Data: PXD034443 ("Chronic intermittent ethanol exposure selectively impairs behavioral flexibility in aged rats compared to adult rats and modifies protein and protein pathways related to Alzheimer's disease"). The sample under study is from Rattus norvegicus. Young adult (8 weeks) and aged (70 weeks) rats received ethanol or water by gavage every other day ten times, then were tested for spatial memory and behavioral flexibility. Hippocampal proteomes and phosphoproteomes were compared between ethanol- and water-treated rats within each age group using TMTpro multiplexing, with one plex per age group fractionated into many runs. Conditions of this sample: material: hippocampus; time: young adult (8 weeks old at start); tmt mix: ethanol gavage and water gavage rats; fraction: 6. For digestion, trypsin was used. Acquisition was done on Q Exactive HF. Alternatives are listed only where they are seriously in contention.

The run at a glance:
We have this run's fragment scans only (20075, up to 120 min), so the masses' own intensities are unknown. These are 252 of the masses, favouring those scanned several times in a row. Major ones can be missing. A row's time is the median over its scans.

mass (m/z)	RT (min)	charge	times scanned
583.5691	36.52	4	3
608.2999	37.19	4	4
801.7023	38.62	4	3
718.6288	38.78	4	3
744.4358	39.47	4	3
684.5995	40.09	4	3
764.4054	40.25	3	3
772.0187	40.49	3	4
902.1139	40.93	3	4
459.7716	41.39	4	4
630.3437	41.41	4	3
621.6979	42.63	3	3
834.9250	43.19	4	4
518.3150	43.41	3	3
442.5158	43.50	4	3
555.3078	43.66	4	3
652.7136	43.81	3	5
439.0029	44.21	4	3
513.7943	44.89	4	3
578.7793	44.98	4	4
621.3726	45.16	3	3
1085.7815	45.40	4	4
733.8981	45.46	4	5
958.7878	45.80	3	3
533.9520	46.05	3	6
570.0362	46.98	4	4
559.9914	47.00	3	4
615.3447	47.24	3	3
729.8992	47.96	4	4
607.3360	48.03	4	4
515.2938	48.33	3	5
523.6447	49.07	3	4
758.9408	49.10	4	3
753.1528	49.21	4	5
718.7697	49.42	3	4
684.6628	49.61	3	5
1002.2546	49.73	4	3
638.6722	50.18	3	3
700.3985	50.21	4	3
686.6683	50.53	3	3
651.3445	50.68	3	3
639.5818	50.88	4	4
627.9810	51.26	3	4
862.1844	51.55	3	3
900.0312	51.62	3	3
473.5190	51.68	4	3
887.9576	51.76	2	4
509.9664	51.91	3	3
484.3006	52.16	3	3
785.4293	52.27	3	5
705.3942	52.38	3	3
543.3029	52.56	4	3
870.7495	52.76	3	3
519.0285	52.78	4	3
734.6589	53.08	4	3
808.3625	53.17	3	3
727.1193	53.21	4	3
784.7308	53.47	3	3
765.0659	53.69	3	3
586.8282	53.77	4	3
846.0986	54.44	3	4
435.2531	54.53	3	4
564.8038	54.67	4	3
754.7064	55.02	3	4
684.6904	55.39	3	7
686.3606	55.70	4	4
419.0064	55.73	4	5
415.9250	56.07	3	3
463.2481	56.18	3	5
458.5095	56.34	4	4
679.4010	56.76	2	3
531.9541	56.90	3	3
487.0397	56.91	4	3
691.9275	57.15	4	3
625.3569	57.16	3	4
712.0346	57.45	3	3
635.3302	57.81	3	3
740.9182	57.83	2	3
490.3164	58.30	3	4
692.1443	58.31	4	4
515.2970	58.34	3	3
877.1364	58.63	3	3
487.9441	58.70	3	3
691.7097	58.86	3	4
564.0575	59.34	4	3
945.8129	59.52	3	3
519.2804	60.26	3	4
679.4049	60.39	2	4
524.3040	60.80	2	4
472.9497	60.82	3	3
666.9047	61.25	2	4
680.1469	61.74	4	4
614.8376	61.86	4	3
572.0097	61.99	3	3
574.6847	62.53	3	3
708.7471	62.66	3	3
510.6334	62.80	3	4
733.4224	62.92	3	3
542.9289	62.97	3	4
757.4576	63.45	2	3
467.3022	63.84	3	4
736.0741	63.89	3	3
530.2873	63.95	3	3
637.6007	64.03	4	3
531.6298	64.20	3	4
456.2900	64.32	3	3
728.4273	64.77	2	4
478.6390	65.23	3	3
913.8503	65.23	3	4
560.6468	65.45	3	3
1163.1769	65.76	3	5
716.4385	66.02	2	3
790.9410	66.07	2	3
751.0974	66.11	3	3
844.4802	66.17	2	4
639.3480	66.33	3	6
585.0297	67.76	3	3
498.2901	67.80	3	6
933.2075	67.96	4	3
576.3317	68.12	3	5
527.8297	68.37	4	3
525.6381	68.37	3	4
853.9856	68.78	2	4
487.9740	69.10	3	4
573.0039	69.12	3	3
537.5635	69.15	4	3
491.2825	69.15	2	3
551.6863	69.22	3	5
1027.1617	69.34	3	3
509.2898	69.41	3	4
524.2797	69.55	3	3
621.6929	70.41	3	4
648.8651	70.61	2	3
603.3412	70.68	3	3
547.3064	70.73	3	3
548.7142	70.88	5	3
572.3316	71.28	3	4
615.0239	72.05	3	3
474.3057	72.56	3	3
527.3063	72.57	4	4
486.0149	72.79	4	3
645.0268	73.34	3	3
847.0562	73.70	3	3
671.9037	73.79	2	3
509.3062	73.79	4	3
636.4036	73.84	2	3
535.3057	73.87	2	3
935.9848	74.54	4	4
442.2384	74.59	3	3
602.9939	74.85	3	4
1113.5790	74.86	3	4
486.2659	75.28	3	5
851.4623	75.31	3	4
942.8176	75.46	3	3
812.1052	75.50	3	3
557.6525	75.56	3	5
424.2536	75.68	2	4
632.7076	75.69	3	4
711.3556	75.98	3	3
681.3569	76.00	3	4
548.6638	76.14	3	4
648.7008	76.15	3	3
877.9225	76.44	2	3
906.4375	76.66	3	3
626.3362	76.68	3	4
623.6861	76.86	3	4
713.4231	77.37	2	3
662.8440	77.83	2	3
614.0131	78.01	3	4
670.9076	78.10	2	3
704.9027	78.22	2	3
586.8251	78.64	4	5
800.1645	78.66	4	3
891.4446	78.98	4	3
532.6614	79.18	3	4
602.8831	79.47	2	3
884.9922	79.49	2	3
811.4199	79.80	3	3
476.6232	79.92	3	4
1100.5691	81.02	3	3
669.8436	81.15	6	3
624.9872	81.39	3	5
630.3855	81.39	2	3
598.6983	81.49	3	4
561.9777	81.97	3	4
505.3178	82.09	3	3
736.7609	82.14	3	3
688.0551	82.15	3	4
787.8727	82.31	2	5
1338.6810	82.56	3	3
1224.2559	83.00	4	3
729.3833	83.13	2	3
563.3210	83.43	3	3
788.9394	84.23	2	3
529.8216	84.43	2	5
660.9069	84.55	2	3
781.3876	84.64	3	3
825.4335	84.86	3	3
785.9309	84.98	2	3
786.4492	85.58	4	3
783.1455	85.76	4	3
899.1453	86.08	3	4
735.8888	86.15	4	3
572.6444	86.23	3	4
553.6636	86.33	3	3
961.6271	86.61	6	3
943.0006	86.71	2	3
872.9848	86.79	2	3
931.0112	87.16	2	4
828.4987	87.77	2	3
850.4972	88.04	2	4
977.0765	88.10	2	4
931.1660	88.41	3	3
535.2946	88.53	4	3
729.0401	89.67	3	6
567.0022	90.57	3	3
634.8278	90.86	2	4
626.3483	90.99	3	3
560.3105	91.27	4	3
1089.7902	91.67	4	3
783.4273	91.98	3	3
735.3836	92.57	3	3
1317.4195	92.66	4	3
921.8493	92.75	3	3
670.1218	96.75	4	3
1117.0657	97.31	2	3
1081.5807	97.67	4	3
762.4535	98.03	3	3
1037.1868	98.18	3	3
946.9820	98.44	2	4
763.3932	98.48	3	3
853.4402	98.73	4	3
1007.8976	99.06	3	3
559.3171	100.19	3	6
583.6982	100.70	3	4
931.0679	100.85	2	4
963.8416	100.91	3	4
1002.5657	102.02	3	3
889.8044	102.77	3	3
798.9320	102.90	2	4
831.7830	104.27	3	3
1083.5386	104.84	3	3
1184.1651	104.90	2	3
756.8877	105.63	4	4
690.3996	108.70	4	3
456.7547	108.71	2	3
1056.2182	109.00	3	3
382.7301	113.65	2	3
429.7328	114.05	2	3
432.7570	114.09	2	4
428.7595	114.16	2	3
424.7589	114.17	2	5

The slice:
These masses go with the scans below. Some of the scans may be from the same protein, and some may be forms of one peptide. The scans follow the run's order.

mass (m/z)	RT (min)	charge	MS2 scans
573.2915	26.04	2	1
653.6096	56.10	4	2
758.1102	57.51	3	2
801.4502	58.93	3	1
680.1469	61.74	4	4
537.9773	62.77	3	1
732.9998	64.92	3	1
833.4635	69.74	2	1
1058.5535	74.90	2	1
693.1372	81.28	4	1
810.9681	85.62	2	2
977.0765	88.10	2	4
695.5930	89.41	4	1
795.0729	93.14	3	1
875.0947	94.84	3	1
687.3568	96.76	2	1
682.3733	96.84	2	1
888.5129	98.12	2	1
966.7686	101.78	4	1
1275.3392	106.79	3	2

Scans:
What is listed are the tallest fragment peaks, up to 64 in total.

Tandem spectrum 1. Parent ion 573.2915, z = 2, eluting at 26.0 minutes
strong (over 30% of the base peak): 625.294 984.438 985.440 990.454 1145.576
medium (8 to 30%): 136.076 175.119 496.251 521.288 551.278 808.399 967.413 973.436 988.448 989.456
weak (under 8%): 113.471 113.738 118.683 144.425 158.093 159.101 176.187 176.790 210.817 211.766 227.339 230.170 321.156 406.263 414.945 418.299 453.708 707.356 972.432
Annotation:
175.119: y1 +R
496.251: y4 +GTY
625.294: y5 +E
406.263: b1 +(tmtpro)-T
521.288: b2 +D
707.356: b4 +EG
808.399: b5 +T
158.093: y1-NH3
321.156: y2-NH3
1145.576: prec
136.076: imm. Y
Possible sequences: {"(tmtpro)-TDEGTYR": "99%"}
From: Neural cell adhesion molecule 1 (Ncam1, P13596)

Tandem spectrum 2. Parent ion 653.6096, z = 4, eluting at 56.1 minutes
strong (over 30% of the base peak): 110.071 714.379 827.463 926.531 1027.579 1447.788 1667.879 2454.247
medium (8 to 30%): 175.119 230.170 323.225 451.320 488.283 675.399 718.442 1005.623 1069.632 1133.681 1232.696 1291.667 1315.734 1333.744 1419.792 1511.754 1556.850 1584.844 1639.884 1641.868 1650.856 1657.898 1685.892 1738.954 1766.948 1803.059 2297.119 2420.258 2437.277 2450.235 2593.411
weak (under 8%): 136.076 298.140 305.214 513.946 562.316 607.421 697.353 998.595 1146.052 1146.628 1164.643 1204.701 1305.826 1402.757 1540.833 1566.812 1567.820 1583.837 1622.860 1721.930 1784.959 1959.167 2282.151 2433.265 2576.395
Annotation:
175.119: y1 +R
488.283: y4 +ALE
714.379: y6 +PE
827.463: y7 +L
926.531: y8 +V
1027.579: y9 +T
1164.643: y10 +H
998.595: b3 +(tmtpro)-K(tmtpro)TC(cam)
1069.632: b4 +A
1232.696: b5 +Y
1333.744: b6 +T
1447.788: b7 +N
1584.844: b8 +H
1685.892: b9 +T
1784.959: b10 +V
697.353: y6-NH3
1146.628: y10-H2O
1315.734: b6-H2O
1567.820: b8-NH3
1667.879: b9-H2O
1766.948: b10-H2O
2420.258: b16-NH3
1204.701: a5
1419.792: a7
1556.850: a8
1657.898: a9
298.140: internal-PEA
110.071: imm. H
136.076: imm. Y
305.214: intact tag
Possible sequences: {"(tmtpro)-K(tmtpro)TC(cam)AYTNHTVLPEALER": "99%"}
From: Glycogen phosphorylase, brain form (Pygb, P53534) (or a close relative)

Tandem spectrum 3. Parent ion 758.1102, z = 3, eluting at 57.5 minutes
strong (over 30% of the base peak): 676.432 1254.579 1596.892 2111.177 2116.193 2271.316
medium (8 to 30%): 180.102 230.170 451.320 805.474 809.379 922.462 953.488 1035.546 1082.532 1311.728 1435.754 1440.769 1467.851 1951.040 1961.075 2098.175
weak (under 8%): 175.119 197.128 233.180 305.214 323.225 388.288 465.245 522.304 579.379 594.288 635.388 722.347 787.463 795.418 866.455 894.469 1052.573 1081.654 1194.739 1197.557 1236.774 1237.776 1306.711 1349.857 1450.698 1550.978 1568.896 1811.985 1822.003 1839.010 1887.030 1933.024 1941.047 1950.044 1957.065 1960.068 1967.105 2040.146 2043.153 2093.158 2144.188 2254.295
Annotation:
451.320: y1 +K(tmtpro)
579.379: y2 +Q
676.432: y3 +P
805.474: y4 +E
1237.776: y5 +K(tmtpro)
1550.978: y8 +SLL
465.245: b1 +(tmtpro)-C(cam)
594.288: b2 +E
722.347: b3 +Q
809.379: b4 +S
922.462: b5 +L
1035.546: b6 +L
1467.851: b7 +K(tmtpro)
1596.892: b8 +E
1822.003: b10 +PQ
787.463: y4-H2O
894.469: a5
1568.896: a8
305.214: intact tag
Possible sequences: {"(tmtpro)-C(cam)EQSLLK(tmtpro)EPQK(tmtpro)": "99%"}
From: Neurochondrin (Ncdn, O35095)

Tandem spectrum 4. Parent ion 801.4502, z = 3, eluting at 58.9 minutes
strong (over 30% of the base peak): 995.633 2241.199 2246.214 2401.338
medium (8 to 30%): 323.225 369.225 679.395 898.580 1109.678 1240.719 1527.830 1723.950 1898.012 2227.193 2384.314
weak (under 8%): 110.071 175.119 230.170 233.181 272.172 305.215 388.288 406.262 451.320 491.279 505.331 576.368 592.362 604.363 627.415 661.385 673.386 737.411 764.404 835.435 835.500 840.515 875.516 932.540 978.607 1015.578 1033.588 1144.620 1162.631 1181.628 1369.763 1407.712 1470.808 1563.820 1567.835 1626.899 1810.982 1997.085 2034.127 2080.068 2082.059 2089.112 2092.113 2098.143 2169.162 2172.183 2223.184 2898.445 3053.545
Annotation:
175.119: y1 +R
272.172: y2 +P
369.225: y3 +P
898.580: y5 +PK(tmtpro)
995.633: y6 +P
1109.678: y7 +N
1240.719: y8 +M
1369.763: y9 +E
1470.808: y10 +T
1527.830: y11 +G
1626.899: y12 +V
1723.950: y13 +P
1810.982: y14 +S
1898.012: y15 +S
1997.085: y16 +V
406.262: b1 +(tmtpro)-T
505.331: b2 +V
592.362: b3 +S
679.395: b4 +S
875.516: b6 +PV
932.540: b7 +G
1033.588: b8 +T
1162.631: b9 +E
1407.712: b11 +MN
2034.127: b14 +PPK(tmtpro)
978.607: y6-NH3
661.385: b4-H2O
1015.578: b8-H2O
1144.620: b9-H2O
627.415: internal-PPK(tmtpro)
305.215: intact tag
Possible sequences: {"(tmtpro)-TVSSPVGTEMNPPK(tmtpro)PPR": "99%"}
From: Cordon-bleu WH2 repeat protein-like 1 (Cobll1, A0ABK0LX00)

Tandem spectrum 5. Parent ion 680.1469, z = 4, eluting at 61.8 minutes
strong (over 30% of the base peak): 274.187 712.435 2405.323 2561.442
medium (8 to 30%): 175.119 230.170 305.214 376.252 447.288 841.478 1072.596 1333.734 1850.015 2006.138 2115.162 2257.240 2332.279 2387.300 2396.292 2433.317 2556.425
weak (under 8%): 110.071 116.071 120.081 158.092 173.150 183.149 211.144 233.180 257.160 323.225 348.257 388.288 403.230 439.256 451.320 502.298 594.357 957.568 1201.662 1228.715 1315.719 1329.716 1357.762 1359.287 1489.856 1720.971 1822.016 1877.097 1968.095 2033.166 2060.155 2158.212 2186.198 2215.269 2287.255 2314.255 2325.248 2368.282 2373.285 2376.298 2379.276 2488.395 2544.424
Annotation:
175.119: y1 +R
274.187: y2 +V
403.230: y3 +E
502.298: y4 +V
712.435: y6 +PI
841.478: y7 +E
1489.856: y10 +ESK(tmtpro)
376.252: b1 +(tmtpro)-A
447.288: b2 +A
594.357: b3 +F
1228.715: b6 +SK(tmtpro)D
1357.762: b7 +E
1877.097: b9 +SK(tmtpro)
2006.138: b10 +E
158.092: y1-NH3
257.160: y2-NH3
348.257: a1
1359.287: prec(2+)
439.256: internal-EPIV
120.081: imm. F
305.214: intact tag
Possible sequences: {"(tmtpro)-AAFSK(tmtpro)DESK(tmtpro)EPIVEVR": "99%"}
From: Neural cell adhesion molecule 1 (Ncam1, P13596)

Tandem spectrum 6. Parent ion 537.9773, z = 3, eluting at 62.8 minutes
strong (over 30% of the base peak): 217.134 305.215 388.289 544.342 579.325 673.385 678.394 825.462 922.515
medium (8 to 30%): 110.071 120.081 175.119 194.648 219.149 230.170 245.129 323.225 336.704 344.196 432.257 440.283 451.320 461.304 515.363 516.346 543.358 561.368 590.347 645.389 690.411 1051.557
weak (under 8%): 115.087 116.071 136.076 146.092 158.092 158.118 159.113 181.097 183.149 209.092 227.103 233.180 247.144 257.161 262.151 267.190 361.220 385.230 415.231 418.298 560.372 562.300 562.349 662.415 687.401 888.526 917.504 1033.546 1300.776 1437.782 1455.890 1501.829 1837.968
Annotation:
175.119: y1 +R
361.220: y3 +SV
432.257: y4 +A
579.325: y5 +F
678.394: y6 +V
825.462: y7 +F
922.515: y8 +P
1051.557: y9 +E
561.368: b2 +QK(tmtpro)
690.411: b3 +E
158.092: y1-NH3
257.161: y2-NH3
344.196: y3-NH3
415.231: y4-NH3
562.300: y5-NH3
1033.546: y9-H2O
543.358: b2-H2O
544.342: b2-NH3
673.385: b3-NH3
336.704: b3-H2O(2+)
385.230: b4-H2O(2+)
917.504: b5-NH3
662.415: a3
209.092: internal-EP-H2O
217.134: internal-PF-CO
219.149: internal-FV-CO
227.103: internal-EP
245.129: internal-PF
247.144: internal-FV
562.349: internal-K(tmtpro)E
120.081: imm. F
305.215: intact tag
Possible sequences: {"QK(tmtpro)EPFVFASVR": "99%"}
From: Neurochondrin (Ncdn, O35095)

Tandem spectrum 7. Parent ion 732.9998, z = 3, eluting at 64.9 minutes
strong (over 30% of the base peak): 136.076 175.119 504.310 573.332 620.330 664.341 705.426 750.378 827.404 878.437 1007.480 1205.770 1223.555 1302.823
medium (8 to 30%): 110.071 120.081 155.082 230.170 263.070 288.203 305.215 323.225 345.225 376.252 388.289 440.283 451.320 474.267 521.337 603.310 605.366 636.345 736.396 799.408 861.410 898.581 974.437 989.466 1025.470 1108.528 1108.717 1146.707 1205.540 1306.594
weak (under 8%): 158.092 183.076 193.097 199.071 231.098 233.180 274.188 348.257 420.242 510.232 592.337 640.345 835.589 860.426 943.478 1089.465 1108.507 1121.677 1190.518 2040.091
Annotation:
175.119: y1 +R
274.188: y2 +V
345.225: y3 +A
474.267: y4 +E
603.310: y5 +E
750.378: y6 +F
878.437: y7 +Q
1007.480: y8 +E
1108.528: y9 +T
1223.555: y10 +D
376.252: b1 +(tmtpro)-A
504.310: b2 +Q
664.341: b3 +C(cam)
827.404: b4 +Y
974.437: b5 +M(ox)
1089.465: b6 +D
1190.518: b7 +T
158.092: y1-NH3
860.426: y7-H2O
861.410: y7-NH3
989.466: y8-H2O
1205.540: y10-H2O
1306.594: y11-CH4SO
1025.470: b6-CH4SO
348.257: a1
636.345: a3
799.408: a4
231.098: internal-TE
263.070: internal-M(ox)D
120.081: imm. F
136.076: imm. Y
305.215: intact tag
Possible sequences: {"(tmtpro)-AQC(cam)YM(ox)DTEQFEEAVR": "99%"}
From: DnaJ homolog subfamily C member 7 (Dnajc7, A0A0G2K435)

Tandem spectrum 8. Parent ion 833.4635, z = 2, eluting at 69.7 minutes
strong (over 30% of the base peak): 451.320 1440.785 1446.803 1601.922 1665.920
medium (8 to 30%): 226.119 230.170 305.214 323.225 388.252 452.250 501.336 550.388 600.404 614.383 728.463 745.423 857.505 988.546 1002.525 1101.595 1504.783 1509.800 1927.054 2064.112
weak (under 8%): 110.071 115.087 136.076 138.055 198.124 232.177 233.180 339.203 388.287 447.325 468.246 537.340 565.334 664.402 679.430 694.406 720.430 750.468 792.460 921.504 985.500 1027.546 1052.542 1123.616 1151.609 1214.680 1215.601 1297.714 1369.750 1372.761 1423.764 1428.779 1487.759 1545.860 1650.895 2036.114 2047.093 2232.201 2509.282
Annotation:
451.320: y1 +K(tmtpro)
614.383: y2 +Y
745.423: y3 +M
1002.525: y5 +QE
1101.595: y6 +V
1214.680: y7 +I
452.250: b1 +(tmtpro)-M(ox)
565.334: b2 +I
664.402: b3 +V
792.460: b4 +Q
921.504: b5 +E
1052.542: b6 +M
1215.601: b7 +Y
985.500: y5-NH3
501.336: b2-CH4SO
600.404: b3-CH4SO
728.463: b4-CH4SO
857.505: b5-CH4SO
988.546: b6-CH4SO
1151.609: b7-CH4SO
537.340: a2
1665.920: prec
136.076: imm. Y
305.214: intact tag
Possible sequences: {"(tmtpro)-M(ox)IVQEMYK(tmtpro)": "99%"}
From: NCK interacting protein with SH3 domain (Nckipsd, D3ZWX4)

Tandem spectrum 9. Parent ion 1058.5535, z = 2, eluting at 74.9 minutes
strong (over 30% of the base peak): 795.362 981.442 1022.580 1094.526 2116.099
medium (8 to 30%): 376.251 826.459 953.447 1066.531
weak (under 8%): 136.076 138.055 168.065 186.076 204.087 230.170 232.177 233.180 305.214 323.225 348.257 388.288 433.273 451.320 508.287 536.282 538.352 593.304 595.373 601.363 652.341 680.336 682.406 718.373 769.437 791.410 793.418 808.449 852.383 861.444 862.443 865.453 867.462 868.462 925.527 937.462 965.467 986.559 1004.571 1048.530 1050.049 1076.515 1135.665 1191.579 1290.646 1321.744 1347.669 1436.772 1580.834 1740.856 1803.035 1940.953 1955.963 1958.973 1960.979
Annotation:
451.320: y1 +K(tmtpro)
538.352: y2 +S
595.373: y3 +G
682.406: y4 +S
769.437: y5 +S
826.459: y6 +G
925.527: y7 +V
1022.580: y8 +P
1135.665: y9 +I
1321.744: y10 +W
1436.772: y11 +D
1580.834: y13 +GS
1740.856: y14 +C(cam)
376.251: b1 +(tmtpro)-A
536.282: b2 +C(cam)
593.304: b3 +G
680.336: b4 +S
795.362: b5 +D
981.442: b6 +W
1094.526: b7 +I
1191.579: b8 +P
1290.646: b9 +V
1347.669: b10 +G
808.449: y6-H2O
1004.571: y8-H2O
1076.515: b7-H2O
348.257: a1
508.287: a2
652.341: a4
953.447: a6
1066.531: a7
1050.049: prec-NH3(2+)
2116.099: prec
305.214: intact tag
Possible sequences: {"(tmtpro)-AC(cam)GSDWIPVGSSGSK(tmtpro)": "99%"}
From: Neurochondrin (Ncdn, O35095)

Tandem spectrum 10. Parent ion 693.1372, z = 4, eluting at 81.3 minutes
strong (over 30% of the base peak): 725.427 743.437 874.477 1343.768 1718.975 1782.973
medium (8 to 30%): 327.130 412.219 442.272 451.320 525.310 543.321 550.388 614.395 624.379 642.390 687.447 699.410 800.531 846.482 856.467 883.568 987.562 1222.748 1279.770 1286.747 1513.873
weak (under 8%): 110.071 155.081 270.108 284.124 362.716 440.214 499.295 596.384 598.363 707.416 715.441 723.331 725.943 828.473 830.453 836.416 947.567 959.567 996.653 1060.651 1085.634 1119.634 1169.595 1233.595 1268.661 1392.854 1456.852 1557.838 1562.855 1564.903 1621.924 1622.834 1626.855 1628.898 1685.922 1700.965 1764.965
Annotation:
451.320: y1 +K(tmtpro)
550.388: y2 +V
687.447: y3 +H
800.531: y4 +L
947.567: y5 +M(ox)
1060.651: y6 +L
1286.747: y8 +PE
1343.768: y9 +G
1456.852: y10 +I
1513.873: y11 +G
1628.898: y12 +D
1685.922: y13 +G
1782.973: y14 +P
442.272: b1 +(tmtpro)-H
543.321: b2 +T
642.390: b3 +V
743.437: b4 +T
874.477: b5 +M
987.562: b6 +I
883.568: y5-CH4SO
996.653: y6-CH4SO
1222.748: y8-CH4SO
1279.770: y9-CH4SO
1392.854: y10-CH4SO
1564.903: y12-CH4SO
1621.924: y13-CH4SO
1718.975: y14-CH4SO
1764.965: y14-H2O
525.310: b2-H2O
624.379: b3-H2O
725.427: b4-H2O
856.467: b5-H2O
614.395: a3
715.441: a4
846.482: a5
959.567: a6
155.081: internal-PG
270.108: internal-PGD
284.124: internal-GPE
327.130: internal-PGDG
440.214: internal-PGDGI
110.071: imm. H
Possible sequences: {"(tmtpro)-HTVTMIPGDGIGPELM(ox)LHVK(tmtpro)": "99%"}
From: Isocitrate dehydrogenase [NAD] subunit gamma 1, mitochondrial (Idh3g, P41565)

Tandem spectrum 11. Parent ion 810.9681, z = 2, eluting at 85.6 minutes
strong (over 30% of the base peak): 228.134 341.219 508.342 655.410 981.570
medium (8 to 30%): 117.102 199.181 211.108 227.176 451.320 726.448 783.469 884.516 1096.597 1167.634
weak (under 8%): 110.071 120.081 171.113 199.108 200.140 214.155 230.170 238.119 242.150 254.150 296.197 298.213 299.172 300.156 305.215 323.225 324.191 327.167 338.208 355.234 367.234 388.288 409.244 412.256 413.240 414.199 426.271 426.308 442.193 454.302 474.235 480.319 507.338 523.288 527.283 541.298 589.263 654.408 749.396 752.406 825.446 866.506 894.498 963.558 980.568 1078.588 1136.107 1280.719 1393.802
Annotation:
451.320: y1 +K(tmtpro)
508.342: y2 +G
655.410: y3 +F
726.448: y4 +A
783.469: y5 +G
884.516: y6 +T
981.570: y7 +P
1096.597: y8 +D
1167.634: y9 +A
1280.719: y10 +L
1393.802: y11 +L
228.134: b2 +VQ
341.219: b3 +L
454.302: b4 +L
866.506: y6-H2O
963.558: y7-H2O
1078.588: y8-H2O
211.108: b2-NH3
324.191: b3-NH3
200.140: a2
426.308: a4
171.113: internal-PT-CO
199.108: internal-PT
199.181: internal-LL-CO
214.155: internal-QL-CO
227.176: internal-LL
242.150: internal-QL
298.213: internal-LLA
300.156: internal-LAD
327.167: internal-PTGA
355.234: internal-QLL
413.240: internal-LLAD
426.271: internal-QLLA
474.235: internal-PTGAF
120.081: imm. F
305.215: intact tag
Possible sequences: {"VQLLADPTGAFGK(tmtpro)": "99%"}
From: Peroxiredoxin-5 (Prdx5, A0A0G2JSS8)

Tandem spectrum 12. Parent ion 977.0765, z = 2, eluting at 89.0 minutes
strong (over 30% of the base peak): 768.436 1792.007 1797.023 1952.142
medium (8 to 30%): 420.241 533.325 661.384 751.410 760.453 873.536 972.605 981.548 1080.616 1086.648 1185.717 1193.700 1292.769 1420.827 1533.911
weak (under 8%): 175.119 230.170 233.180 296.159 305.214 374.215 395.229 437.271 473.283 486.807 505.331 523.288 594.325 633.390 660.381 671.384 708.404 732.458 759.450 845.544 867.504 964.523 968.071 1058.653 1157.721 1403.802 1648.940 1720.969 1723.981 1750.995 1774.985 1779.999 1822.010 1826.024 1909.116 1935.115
Annotation:
175.119: y1 +R
374.215: y3 +QA
473.283: y4 +V
671.384: y6 +PT
768.436: y7 +P
867.504: y8 +V
981.548: y9 +N
1080.616: y10 +V
1193.700: y11 +I
1292.769: y12 +V
1420.827: y13 +Q
1533.911: y14 +I
420.241: b1 +(tmtpro)-D
533.325: b2 +I
661.384: b3 +Q
760.453: b4 +V
873.536: b5 +I
972.605: b6 +V
1086.648: b7 +N
1185.717: b8 +V
751.410: y7-NH3
964.523: y9-NH3
1403.802: y13-NH3
505.331: a2
633.390: a3
732.458: a4
845.544: a5
1058.653: a7
1157.721: a8
968.071: prec-H2O(2+)
296.159: internal-PPT
395.229: internal-VPPT
523.288: internal-PPTVQ
594.325: internal-PPTVQA
305.214: intact tag
Possible sequences: {"(tmtpro)-DIQVIVNVPPTVQAR": "99%"}
From: Neural cell adhesion molecule 1 (Ncam1, P13596)

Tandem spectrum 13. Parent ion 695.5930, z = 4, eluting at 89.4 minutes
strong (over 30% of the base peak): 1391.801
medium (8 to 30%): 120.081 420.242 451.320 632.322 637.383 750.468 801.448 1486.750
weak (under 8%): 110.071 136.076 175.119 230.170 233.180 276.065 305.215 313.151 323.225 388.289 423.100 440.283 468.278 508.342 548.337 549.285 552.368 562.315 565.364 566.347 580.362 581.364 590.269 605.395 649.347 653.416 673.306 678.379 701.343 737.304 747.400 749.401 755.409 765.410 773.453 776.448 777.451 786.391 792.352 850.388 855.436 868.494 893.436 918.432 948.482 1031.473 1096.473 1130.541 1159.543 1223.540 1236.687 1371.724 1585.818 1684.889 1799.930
Annotation:
175.119: y1 +R
590.269: y4 +YHD
737.304: y5 +M(ox)
850.388: y6 +L
420.242: b1 +(tmtpro)-D
632.322: b3 +PD
792.352: b4 +C(cam)
1371.724: b6 +FK(tmtpro)
1486.750: b7 +D
1585.818: b8 +V
1684.889: b9 +V
673.306: y5-CH4SO
786.391: y6-CH4SO
1031.473: y8-CH4SO
1130.541: y9-CH4SO
855.436: internal-DC(cam)FK(tmtpro)
110.071: imm. H
120.081: imm. F
136.076: imm. Y
305.215: intact tag
Possible sequences: {"(tmtpro)-DPDC(cam)FK(tmtpro)DVVNMLM(ox)YHDR": "99%"}
From: Glycogen phosphorylase, brain form (Pygb, P53534)

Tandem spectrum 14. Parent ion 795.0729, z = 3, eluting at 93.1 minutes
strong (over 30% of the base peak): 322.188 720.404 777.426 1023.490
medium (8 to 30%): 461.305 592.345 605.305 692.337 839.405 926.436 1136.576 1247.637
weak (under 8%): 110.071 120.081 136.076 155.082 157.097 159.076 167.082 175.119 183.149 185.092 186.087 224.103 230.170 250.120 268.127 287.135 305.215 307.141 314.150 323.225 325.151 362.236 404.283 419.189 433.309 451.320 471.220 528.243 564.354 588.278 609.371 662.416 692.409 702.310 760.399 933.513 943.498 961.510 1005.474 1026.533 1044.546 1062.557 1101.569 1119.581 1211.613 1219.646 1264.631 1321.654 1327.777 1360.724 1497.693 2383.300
Annotation:
175.119: y1 +R
322.188: y2 +F
605.305: y5 +PAD
692.337: y6 +S
839.405: y7 +F
926.436: y8 +S
1023.490: y9 +P
1136.576: y10 +L
1264.631: y11 +Q
1321.654: y12 +G
362.236: b1 +(tmtpro)-G
461.305: b2 +V
592.345: b3 +M
720.404: b4 +Q
777.426: b5 +G
961.510: b7 +PS
1062.557: b8 +T
1119.581: b9 +G
1247.637: b10 +Q
1360.724: b11 +L
588.278: y5-NH3
1005.474: y9-H2O
760.399: b5-NH3
943.498: b7-H2O
1044.546: b8-H2O
1101.569: b9-H2O
433.309: a2
564.354: a3
692.409: a4
933.513: a7
1219.646: a10
155.082: internal-GP
157.097: internal-PS-CO
159.076: internal-TG
167.082: internal-PS-H2O
185.092: internal-PS
186.087: internal-QG
287.135: internal-TGQ
419.189: internal-PSFS
471.220: internal-PSTGQ
120.081: imm. F
305.215: intact tag
Possible sequences: {"(tmtpro)-GVMQGPSTGQLPSFSPADFR": "99%"}
From: Aftiphilin (Aftph, A0A8I5ZX25)

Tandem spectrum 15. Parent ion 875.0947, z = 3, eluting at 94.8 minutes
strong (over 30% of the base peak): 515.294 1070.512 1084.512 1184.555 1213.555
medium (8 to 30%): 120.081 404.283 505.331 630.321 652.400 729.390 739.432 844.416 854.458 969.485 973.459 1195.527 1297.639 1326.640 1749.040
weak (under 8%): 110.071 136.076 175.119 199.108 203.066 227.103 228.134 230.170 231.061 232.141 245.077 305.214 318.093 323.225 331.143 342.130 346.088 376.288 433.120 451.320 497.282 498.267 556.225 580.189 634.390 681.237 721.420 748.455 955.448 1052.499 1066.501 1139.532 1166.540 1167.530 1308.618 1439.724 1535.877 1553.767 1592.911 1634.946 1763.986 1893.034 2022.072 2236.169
Annotation:
175.119: y1 +R
232.141: y2 +G
515.294: y5 +PSV
630.321: y6 +D
729.390: y7 +V
844.416: y8 +D
973.459: y9 +E
1070.512: y10 +P
1184.555: y11 +N
1297.639: y12 +I
404.283: b1 +(tmtpro)-V
505.331: b2 +T
652.400: b3 +F
739.432: b4 +S
854.458: b5 +D
969.485: b6 +D
1084.512: b7 +D
1213.555: b8 +E
1326.640: b9 +I
1439.724: b10 +I
1553.767: b11 +N
497.282: y5-H2O
498.267: y5-NH3
955.448: y9-H2O
1052.499: y10-H2O
1166.540: y11-H2O
1167.530: y11-NH3
634.390: b3-H2O
721.420: b4-H2O
1066.501: b7-H2O
1308.618: b9-H2O
376.288: a1
199.108: internal-PE-CO
203.066: internal-SD
227.103: internal-PE
228.134: internal-IN
231.061: internal-DD
245.077: internal-DE
318.093: internal-SDD
342.130: internal-PED
346.088: internal-DDD
433.120: internal-SDDD
556.225: internal-PEDVD
120.081: imm. F
305.214: intact tag
Possible sequences: {"(tmtpro)-VTFSDDDEIINPEDVDPSVGR": "99%"}
From: Nuclear inhibitor of protein phosphatase 1 (Ppp1r8, A0A0G2JWS4)

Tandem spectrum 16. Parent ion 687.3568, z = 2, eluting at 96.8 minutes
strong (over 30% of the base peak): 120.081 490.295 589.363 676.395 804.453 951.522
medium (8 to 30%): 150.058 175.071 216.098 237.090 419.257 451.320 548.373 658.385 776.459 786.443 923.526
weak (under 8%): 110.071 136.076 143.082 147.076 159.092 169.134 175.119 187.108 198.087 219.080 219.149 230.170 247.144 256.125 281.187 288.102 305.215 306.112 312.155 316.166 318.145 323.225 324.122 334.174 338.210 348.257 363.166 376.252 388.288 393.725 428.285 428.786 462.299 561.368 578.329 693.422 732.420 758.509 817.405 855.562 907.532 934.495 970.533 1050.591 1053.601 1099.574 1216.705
Annotation:
150.058: y1 +M
237.090: y2 +S
324.122: y3 +S
419.257: b1 +(tmtpro)-N
490.295: b2 +A
589.363: b3 +V
676.395: b4 +S
804.453: b5 +Q
951.522: b6 +F
1050.591: b7 +V
219.080: y2-H2O
306.112: y3-H2O
658.385: b4-H2O
786.443: b5-H2O
934.495: b6-NH3
462.299: a2
561.368: a3
776.459: a5
923.526: a6
147.076: internal-SS-CO
175.071: internal-SS
187.108: internal-VS
198.087: internal-SQ-H2O
216.098: internal-SQ
219.149: internal-FV-CO
247.144: internal-FV
316.166: internal-FVS-H2O
334.174: internal-FVS
363.166: internal-SQF
120.081: imm. F
305.215: intact tag
Possible sequences: {"(tmtpro)-NAVSQFVSSM": "99%"}
From: Cytochrome b-c1 complex subunit Rieske, mitochondrial (Uqcrfs1, P20788)

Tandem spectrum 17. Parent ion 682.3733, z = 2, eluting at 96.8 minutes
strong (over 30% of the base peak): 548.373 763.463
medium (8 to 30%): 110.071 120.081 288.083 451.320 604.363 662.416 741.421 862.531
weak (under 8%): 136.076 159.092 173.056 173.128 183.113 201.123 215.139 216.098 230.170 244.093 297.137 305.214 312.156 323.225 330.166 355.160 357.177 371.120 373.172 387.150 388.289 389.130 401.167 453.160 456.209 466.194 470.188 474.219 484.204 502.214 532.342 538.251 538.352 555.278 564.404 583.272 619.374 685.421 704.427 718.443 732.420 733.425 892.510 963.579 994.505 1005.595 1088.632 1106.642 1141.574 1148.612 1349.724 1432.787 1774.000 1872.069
Annotation: -
Possible sequences: no reliable match

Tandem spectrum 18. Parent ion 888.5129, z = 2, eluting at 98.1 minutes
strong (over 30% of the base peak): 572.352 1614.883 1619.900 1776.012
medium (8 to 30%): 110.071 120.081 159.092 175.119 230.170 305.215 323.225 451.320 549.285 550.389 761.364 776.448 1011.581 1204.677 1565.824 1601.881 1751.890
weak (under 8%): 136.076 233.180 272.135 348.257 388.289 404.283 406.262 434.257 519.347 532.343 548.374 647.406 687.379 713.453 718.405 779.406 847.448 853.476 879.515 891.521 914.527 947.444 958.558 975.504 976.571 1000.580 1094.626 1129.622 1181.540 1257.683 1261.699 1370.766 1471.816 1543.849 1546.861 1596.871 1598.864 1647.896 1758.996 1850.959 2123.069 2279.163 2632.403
Annotation:
175.119: y1 +R
572.352: y5
687.379: y6 +D
1000.580: y9 +LSI
1129.622: y10 +E
1257.683: y11 +Q
1370.766: y12 +L
406.262: b1 +(tmtpro)-T
519.347: b2 +L
647.406: b3 +Q
776.448: b4 +E
976.571: b6 +LS
1204.677: b8 +ID
1261.699: b9 +G
272.135: y2-NH3
958.558: b6-H2O
879.515: prec-H2O(2+)
1776.012: prec
305.215: intact tag
Possible sequences: {"(tmtpro)-TLQELSIDGLLNR": "99%"}
From: PAX3 and PAX7 binding protein 1 (Paxbp1, D4A8C8)

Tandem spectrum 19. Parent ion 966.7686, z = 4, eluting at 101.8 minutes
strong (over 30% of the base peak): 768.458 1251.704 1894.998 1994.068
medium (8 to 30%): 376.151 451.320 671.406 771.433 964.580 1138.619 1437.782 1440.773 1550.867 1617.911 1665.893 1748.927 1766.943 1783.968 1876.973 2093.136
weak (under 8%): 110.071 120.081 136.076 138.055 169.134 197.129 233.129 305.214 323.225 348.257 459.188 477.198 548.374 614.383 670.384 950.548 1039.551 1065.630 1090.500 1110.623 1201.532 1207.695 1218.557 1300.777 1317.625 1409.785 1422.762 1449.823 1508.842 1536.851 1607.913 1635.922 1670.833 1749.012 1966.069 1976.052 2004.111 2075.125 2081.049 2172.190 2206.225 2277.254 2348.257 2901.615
Annotation:
451.320: y1 +K(tmtpro)
614.383: y2 +Y
671.406: y3 +G
768.458: y4 +P
964.580: y6 +PV
1065.630: y7 +T
1440.773: y10 +PYD
670.384: b3 +(tmtpro)-VEH
771.433: b4 +T
1039.551: b7 +PNG
1138.619: b8 +V
1251.704: b9 +L
1437.782: b10 +W
1550.867: b11 +L
1665.893: b12 +D
1766.943: b13 +T
1894.998: b14 +Q
1994.068: b15 +V
2093.136: b16 +V
2206.225: b17 +L
2277.254: b18 +A
1422.762: y10-H2O
1748.927: b13-H2O
1976.052: b15-H2O
2075.125: b16-H2O
1110.623: a8
1409.785: a10
1966.069: a15
169.134: internal-PV-CO
197.129: internal-PV
376.151: internal-PYD
477.198: internal-PYDT
110.071: imm. H
136.076: imm. Y
305.214: intact tag
Possible sequences: {"(tmtpro)-VEHTPNGVLWLDTQVVLAM(ox)PYDTPVPGYK(tmtpro)": "99%"}
From: Glycogen phosphorylase, brain form (Pygb, P53534)

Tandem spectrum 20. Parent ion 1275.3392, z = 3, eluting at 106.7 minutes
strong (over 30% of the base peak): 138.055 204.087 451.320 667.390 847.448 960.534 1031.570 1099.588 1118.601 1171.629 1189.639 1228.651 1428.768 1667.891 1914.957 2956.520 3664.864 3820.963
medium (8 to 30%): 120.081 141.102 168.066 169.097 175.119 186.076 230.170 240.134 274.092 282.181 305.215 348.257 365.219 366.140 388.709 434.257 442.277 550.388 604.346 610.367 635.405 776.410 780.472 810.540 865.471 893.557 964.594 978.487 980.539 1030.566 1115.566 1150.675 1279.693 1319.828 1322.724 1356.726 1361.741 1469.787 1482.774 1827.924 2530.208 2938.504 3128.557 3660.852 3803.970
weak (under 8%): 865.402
Annotation:
175.119: y1 +R
442.277: y4 +PGL
610.367: y6 +PA
667.390: y7 +G
780.472: y8 +L
893.557: y9 +L
964.594: y10 +A
1150.675: y11 +W
1322.724: y13 +GD
1469.787: y14 +F
1667.891: y16 +PT
1827.924: y17 +C(cam)
1914.957: y18 +S
434.257: b1 +(tmtpro)-E
776.410: b4 +VQD
847.448: b5 +A
960.534: b6 +L
1031.570: b7 +A
1118.601: b8 +S
1189.639: b9 +A
1428.768: b12 +PAA
1171.629: b9-H2O
141.102: internal-AP-CO
169.097: internal-AP
240.134: internal-APA
282.181: internal-PAL
120.081: imm. F
305.215: intact tag
Possible sequences: {"(tmtpro)-EVQDALASAPAAPALTVSC(cam)PTFGDWALLGPAPGLR": "99%"}
From: Microtubule-associated protein 1S (Map1s, P0C5W1)

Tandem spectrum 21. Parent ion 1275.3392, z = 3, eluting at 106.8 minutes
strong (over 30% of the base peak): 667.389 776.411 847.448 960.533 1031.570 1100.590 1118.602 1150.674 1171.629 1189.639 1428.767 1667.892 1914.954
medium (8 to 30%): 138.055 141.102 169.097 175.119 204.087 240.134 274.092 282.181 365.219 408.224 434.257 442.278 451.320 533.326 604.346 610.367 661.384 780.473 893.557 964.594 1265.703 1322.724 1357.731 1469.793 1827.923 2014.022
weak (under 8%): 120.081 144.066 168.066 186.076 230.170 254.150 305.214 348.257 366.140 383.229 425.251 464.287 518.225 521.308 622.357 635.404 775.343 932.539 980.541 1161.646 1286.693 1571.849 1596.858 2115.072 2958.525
Same precursor as scan 20 and at about the same time. Shared peaks include scan 20's y9, y10, y11, y13, y14, y16, y17 and y18.
Annotation:
175.119: y1 +R
442.278: y4 +PGL
610.367: y6 +PA
667.389: y7 +G
780.473: y8 +L
893.557: y9 +L
964.594: y10 +A
1150.674: y11 +W
1265.703: y12 +D
1322.724: y13 +G
1469.793: y14 +F
1667.892: y16 +PT
1827.923: y17 +C(cam)
1914.954: y18 +S
2014.022: y19 +V
2115.072: y20 +T
434.257: b1 +(tmtpro)-E
533.326: b2 +V
661.384: b3 +Q
776.411: b4 +D
847.448: b5 +A
960.533: b6 +L
1031.570: b7 +A
1118.602: b8 +S
1189.639: b9 +A
1286.693: b10 +P
1357.731: b11 +A
1428.767: b12 +A
1596.858: b14 +PA
425.251: y4-NH3
1100.590: b8-H2O
1171.629: b9-H2O
932.539: a6
1161.646: a9
141.102: internal-AP-CO
169.097: internal-AP
240.134: internal-APA
282.181: internal-PAL
383.229: internal-PALT
408.224: internal-PAAPA
518.225: internal-PTFGD
521.308: internal-PAAPAL
120.081: imm. F
305.214: intact tag
Possible sequences: {"(tmtpro)-EVQDALASAPAAPALTVSC(cam)PTFGDWALLGPAPGLR": "99%"}
From: Microtubule-associated protein 1S (Map1s, P0C5W1)

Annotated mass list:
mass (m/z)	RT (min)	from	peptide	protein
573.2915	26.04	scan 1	(tmtpro)-TDEGTYR	Ncam1
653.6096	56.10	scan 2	(tmtpro)-K(tmtpro)TC(cam)AYTNHTVLPEALER	Pygb (or a close relative)
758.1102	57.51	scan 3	(tmtpro)-C(cam)EQSLLK(tmtpro)EPQK(tmtpro)	Ncdn
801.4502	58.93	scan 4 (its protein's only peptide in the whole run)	(tmtpro)-TVSSPVGTEMNPPK(tmtpro)PPR	Cobll1 (rests on one peptide)
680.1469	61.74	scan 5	(tmtpro)-AAFSK(tmtpro)DESK(tmtpro)EPIVEVR	Ncam1
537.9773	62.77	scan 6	QK(tmtpro)EPFVFASVR	Ncdn
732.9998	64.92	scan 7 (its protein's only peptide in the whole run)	(tmtpro)-AQC(cam)YM(ox)DTEQFEEAVR	Dnajc7 (rests on one peptide)
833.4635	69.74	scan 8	(tmtpro)-M(ox)IVQEMYK(tmtpro)	Nckipsd
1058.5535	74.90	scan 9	(tmtpro)-AC(cam)GSDWIPVGSSGSK(tmtpro)	Ncdn
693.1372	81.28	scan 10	(tmtpro)-HTVTMIPGDGIGPELM(ox)LHVK(tmtpro)	Idh3g
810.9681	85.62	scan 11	VQLLADPTGAFGK(tmtpro)	Prdx5
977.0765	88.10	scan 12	(tmtpro)-DIQVIVNVPPTVQAR	Ncam1
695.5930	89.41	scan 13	(tmtpro)-DPDC(cam)FK(tmtpro)DVVNMLM(ox)YHDR	Pygb
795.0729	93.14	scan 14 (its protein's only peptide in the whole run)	(tmtpro)-GVMQGPSTGQLPSFSPADFR	Aftph (rests on one peptide)
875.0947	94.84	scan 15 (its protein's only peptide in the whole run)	(tmtpro)-VTFSDDDEIINPEDVDPSVGR	Ppp1r8 (rests on one peptide)
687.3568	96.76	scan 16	(tmtpro)-NAVSQFVSSM	Uqcrfs1
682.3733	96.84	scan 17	unknown	-
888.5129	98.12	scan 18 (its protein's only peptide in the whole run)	(tmtpro)-TLQELSIDGLLNR	Paxbp1 (rests on one peptide)
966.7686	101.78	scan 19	(tmtpro)-VEHTPNGVLWLDTQVVLAM(ox)PYDTPVPGYK(tmtpro)	Pygb
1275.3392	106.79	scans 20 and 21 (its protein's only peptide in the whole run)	(tmtpro)-EVQDALASAPAAPALTVSC(cam)PTFGDWALLGPAPGLR	Map1s (rests on one peptide)

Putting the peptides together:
- Scans 1, 5 and 12: 3 peptides of Neural cell adhesion molecule 1 (Ncam1, P13596). These scans cover residues 182-188, 203-217 and 777-792 of its 858 residues.
- Scans 2, 13 and 19: 3 peptides of Glycogen phosphorylase, brain form (Pygb, P53534). These scans cover residues 207-235, 371-387 and 755-771 of its 838 residues. 1 of the peptides could also come from a close relative.
- Scans 3, 6 and 9: 3 peptides of Neurochondrin (Ncdn, O35095). These scans cover residues 291-305, 351-361 and 387-397 of its 729 residues.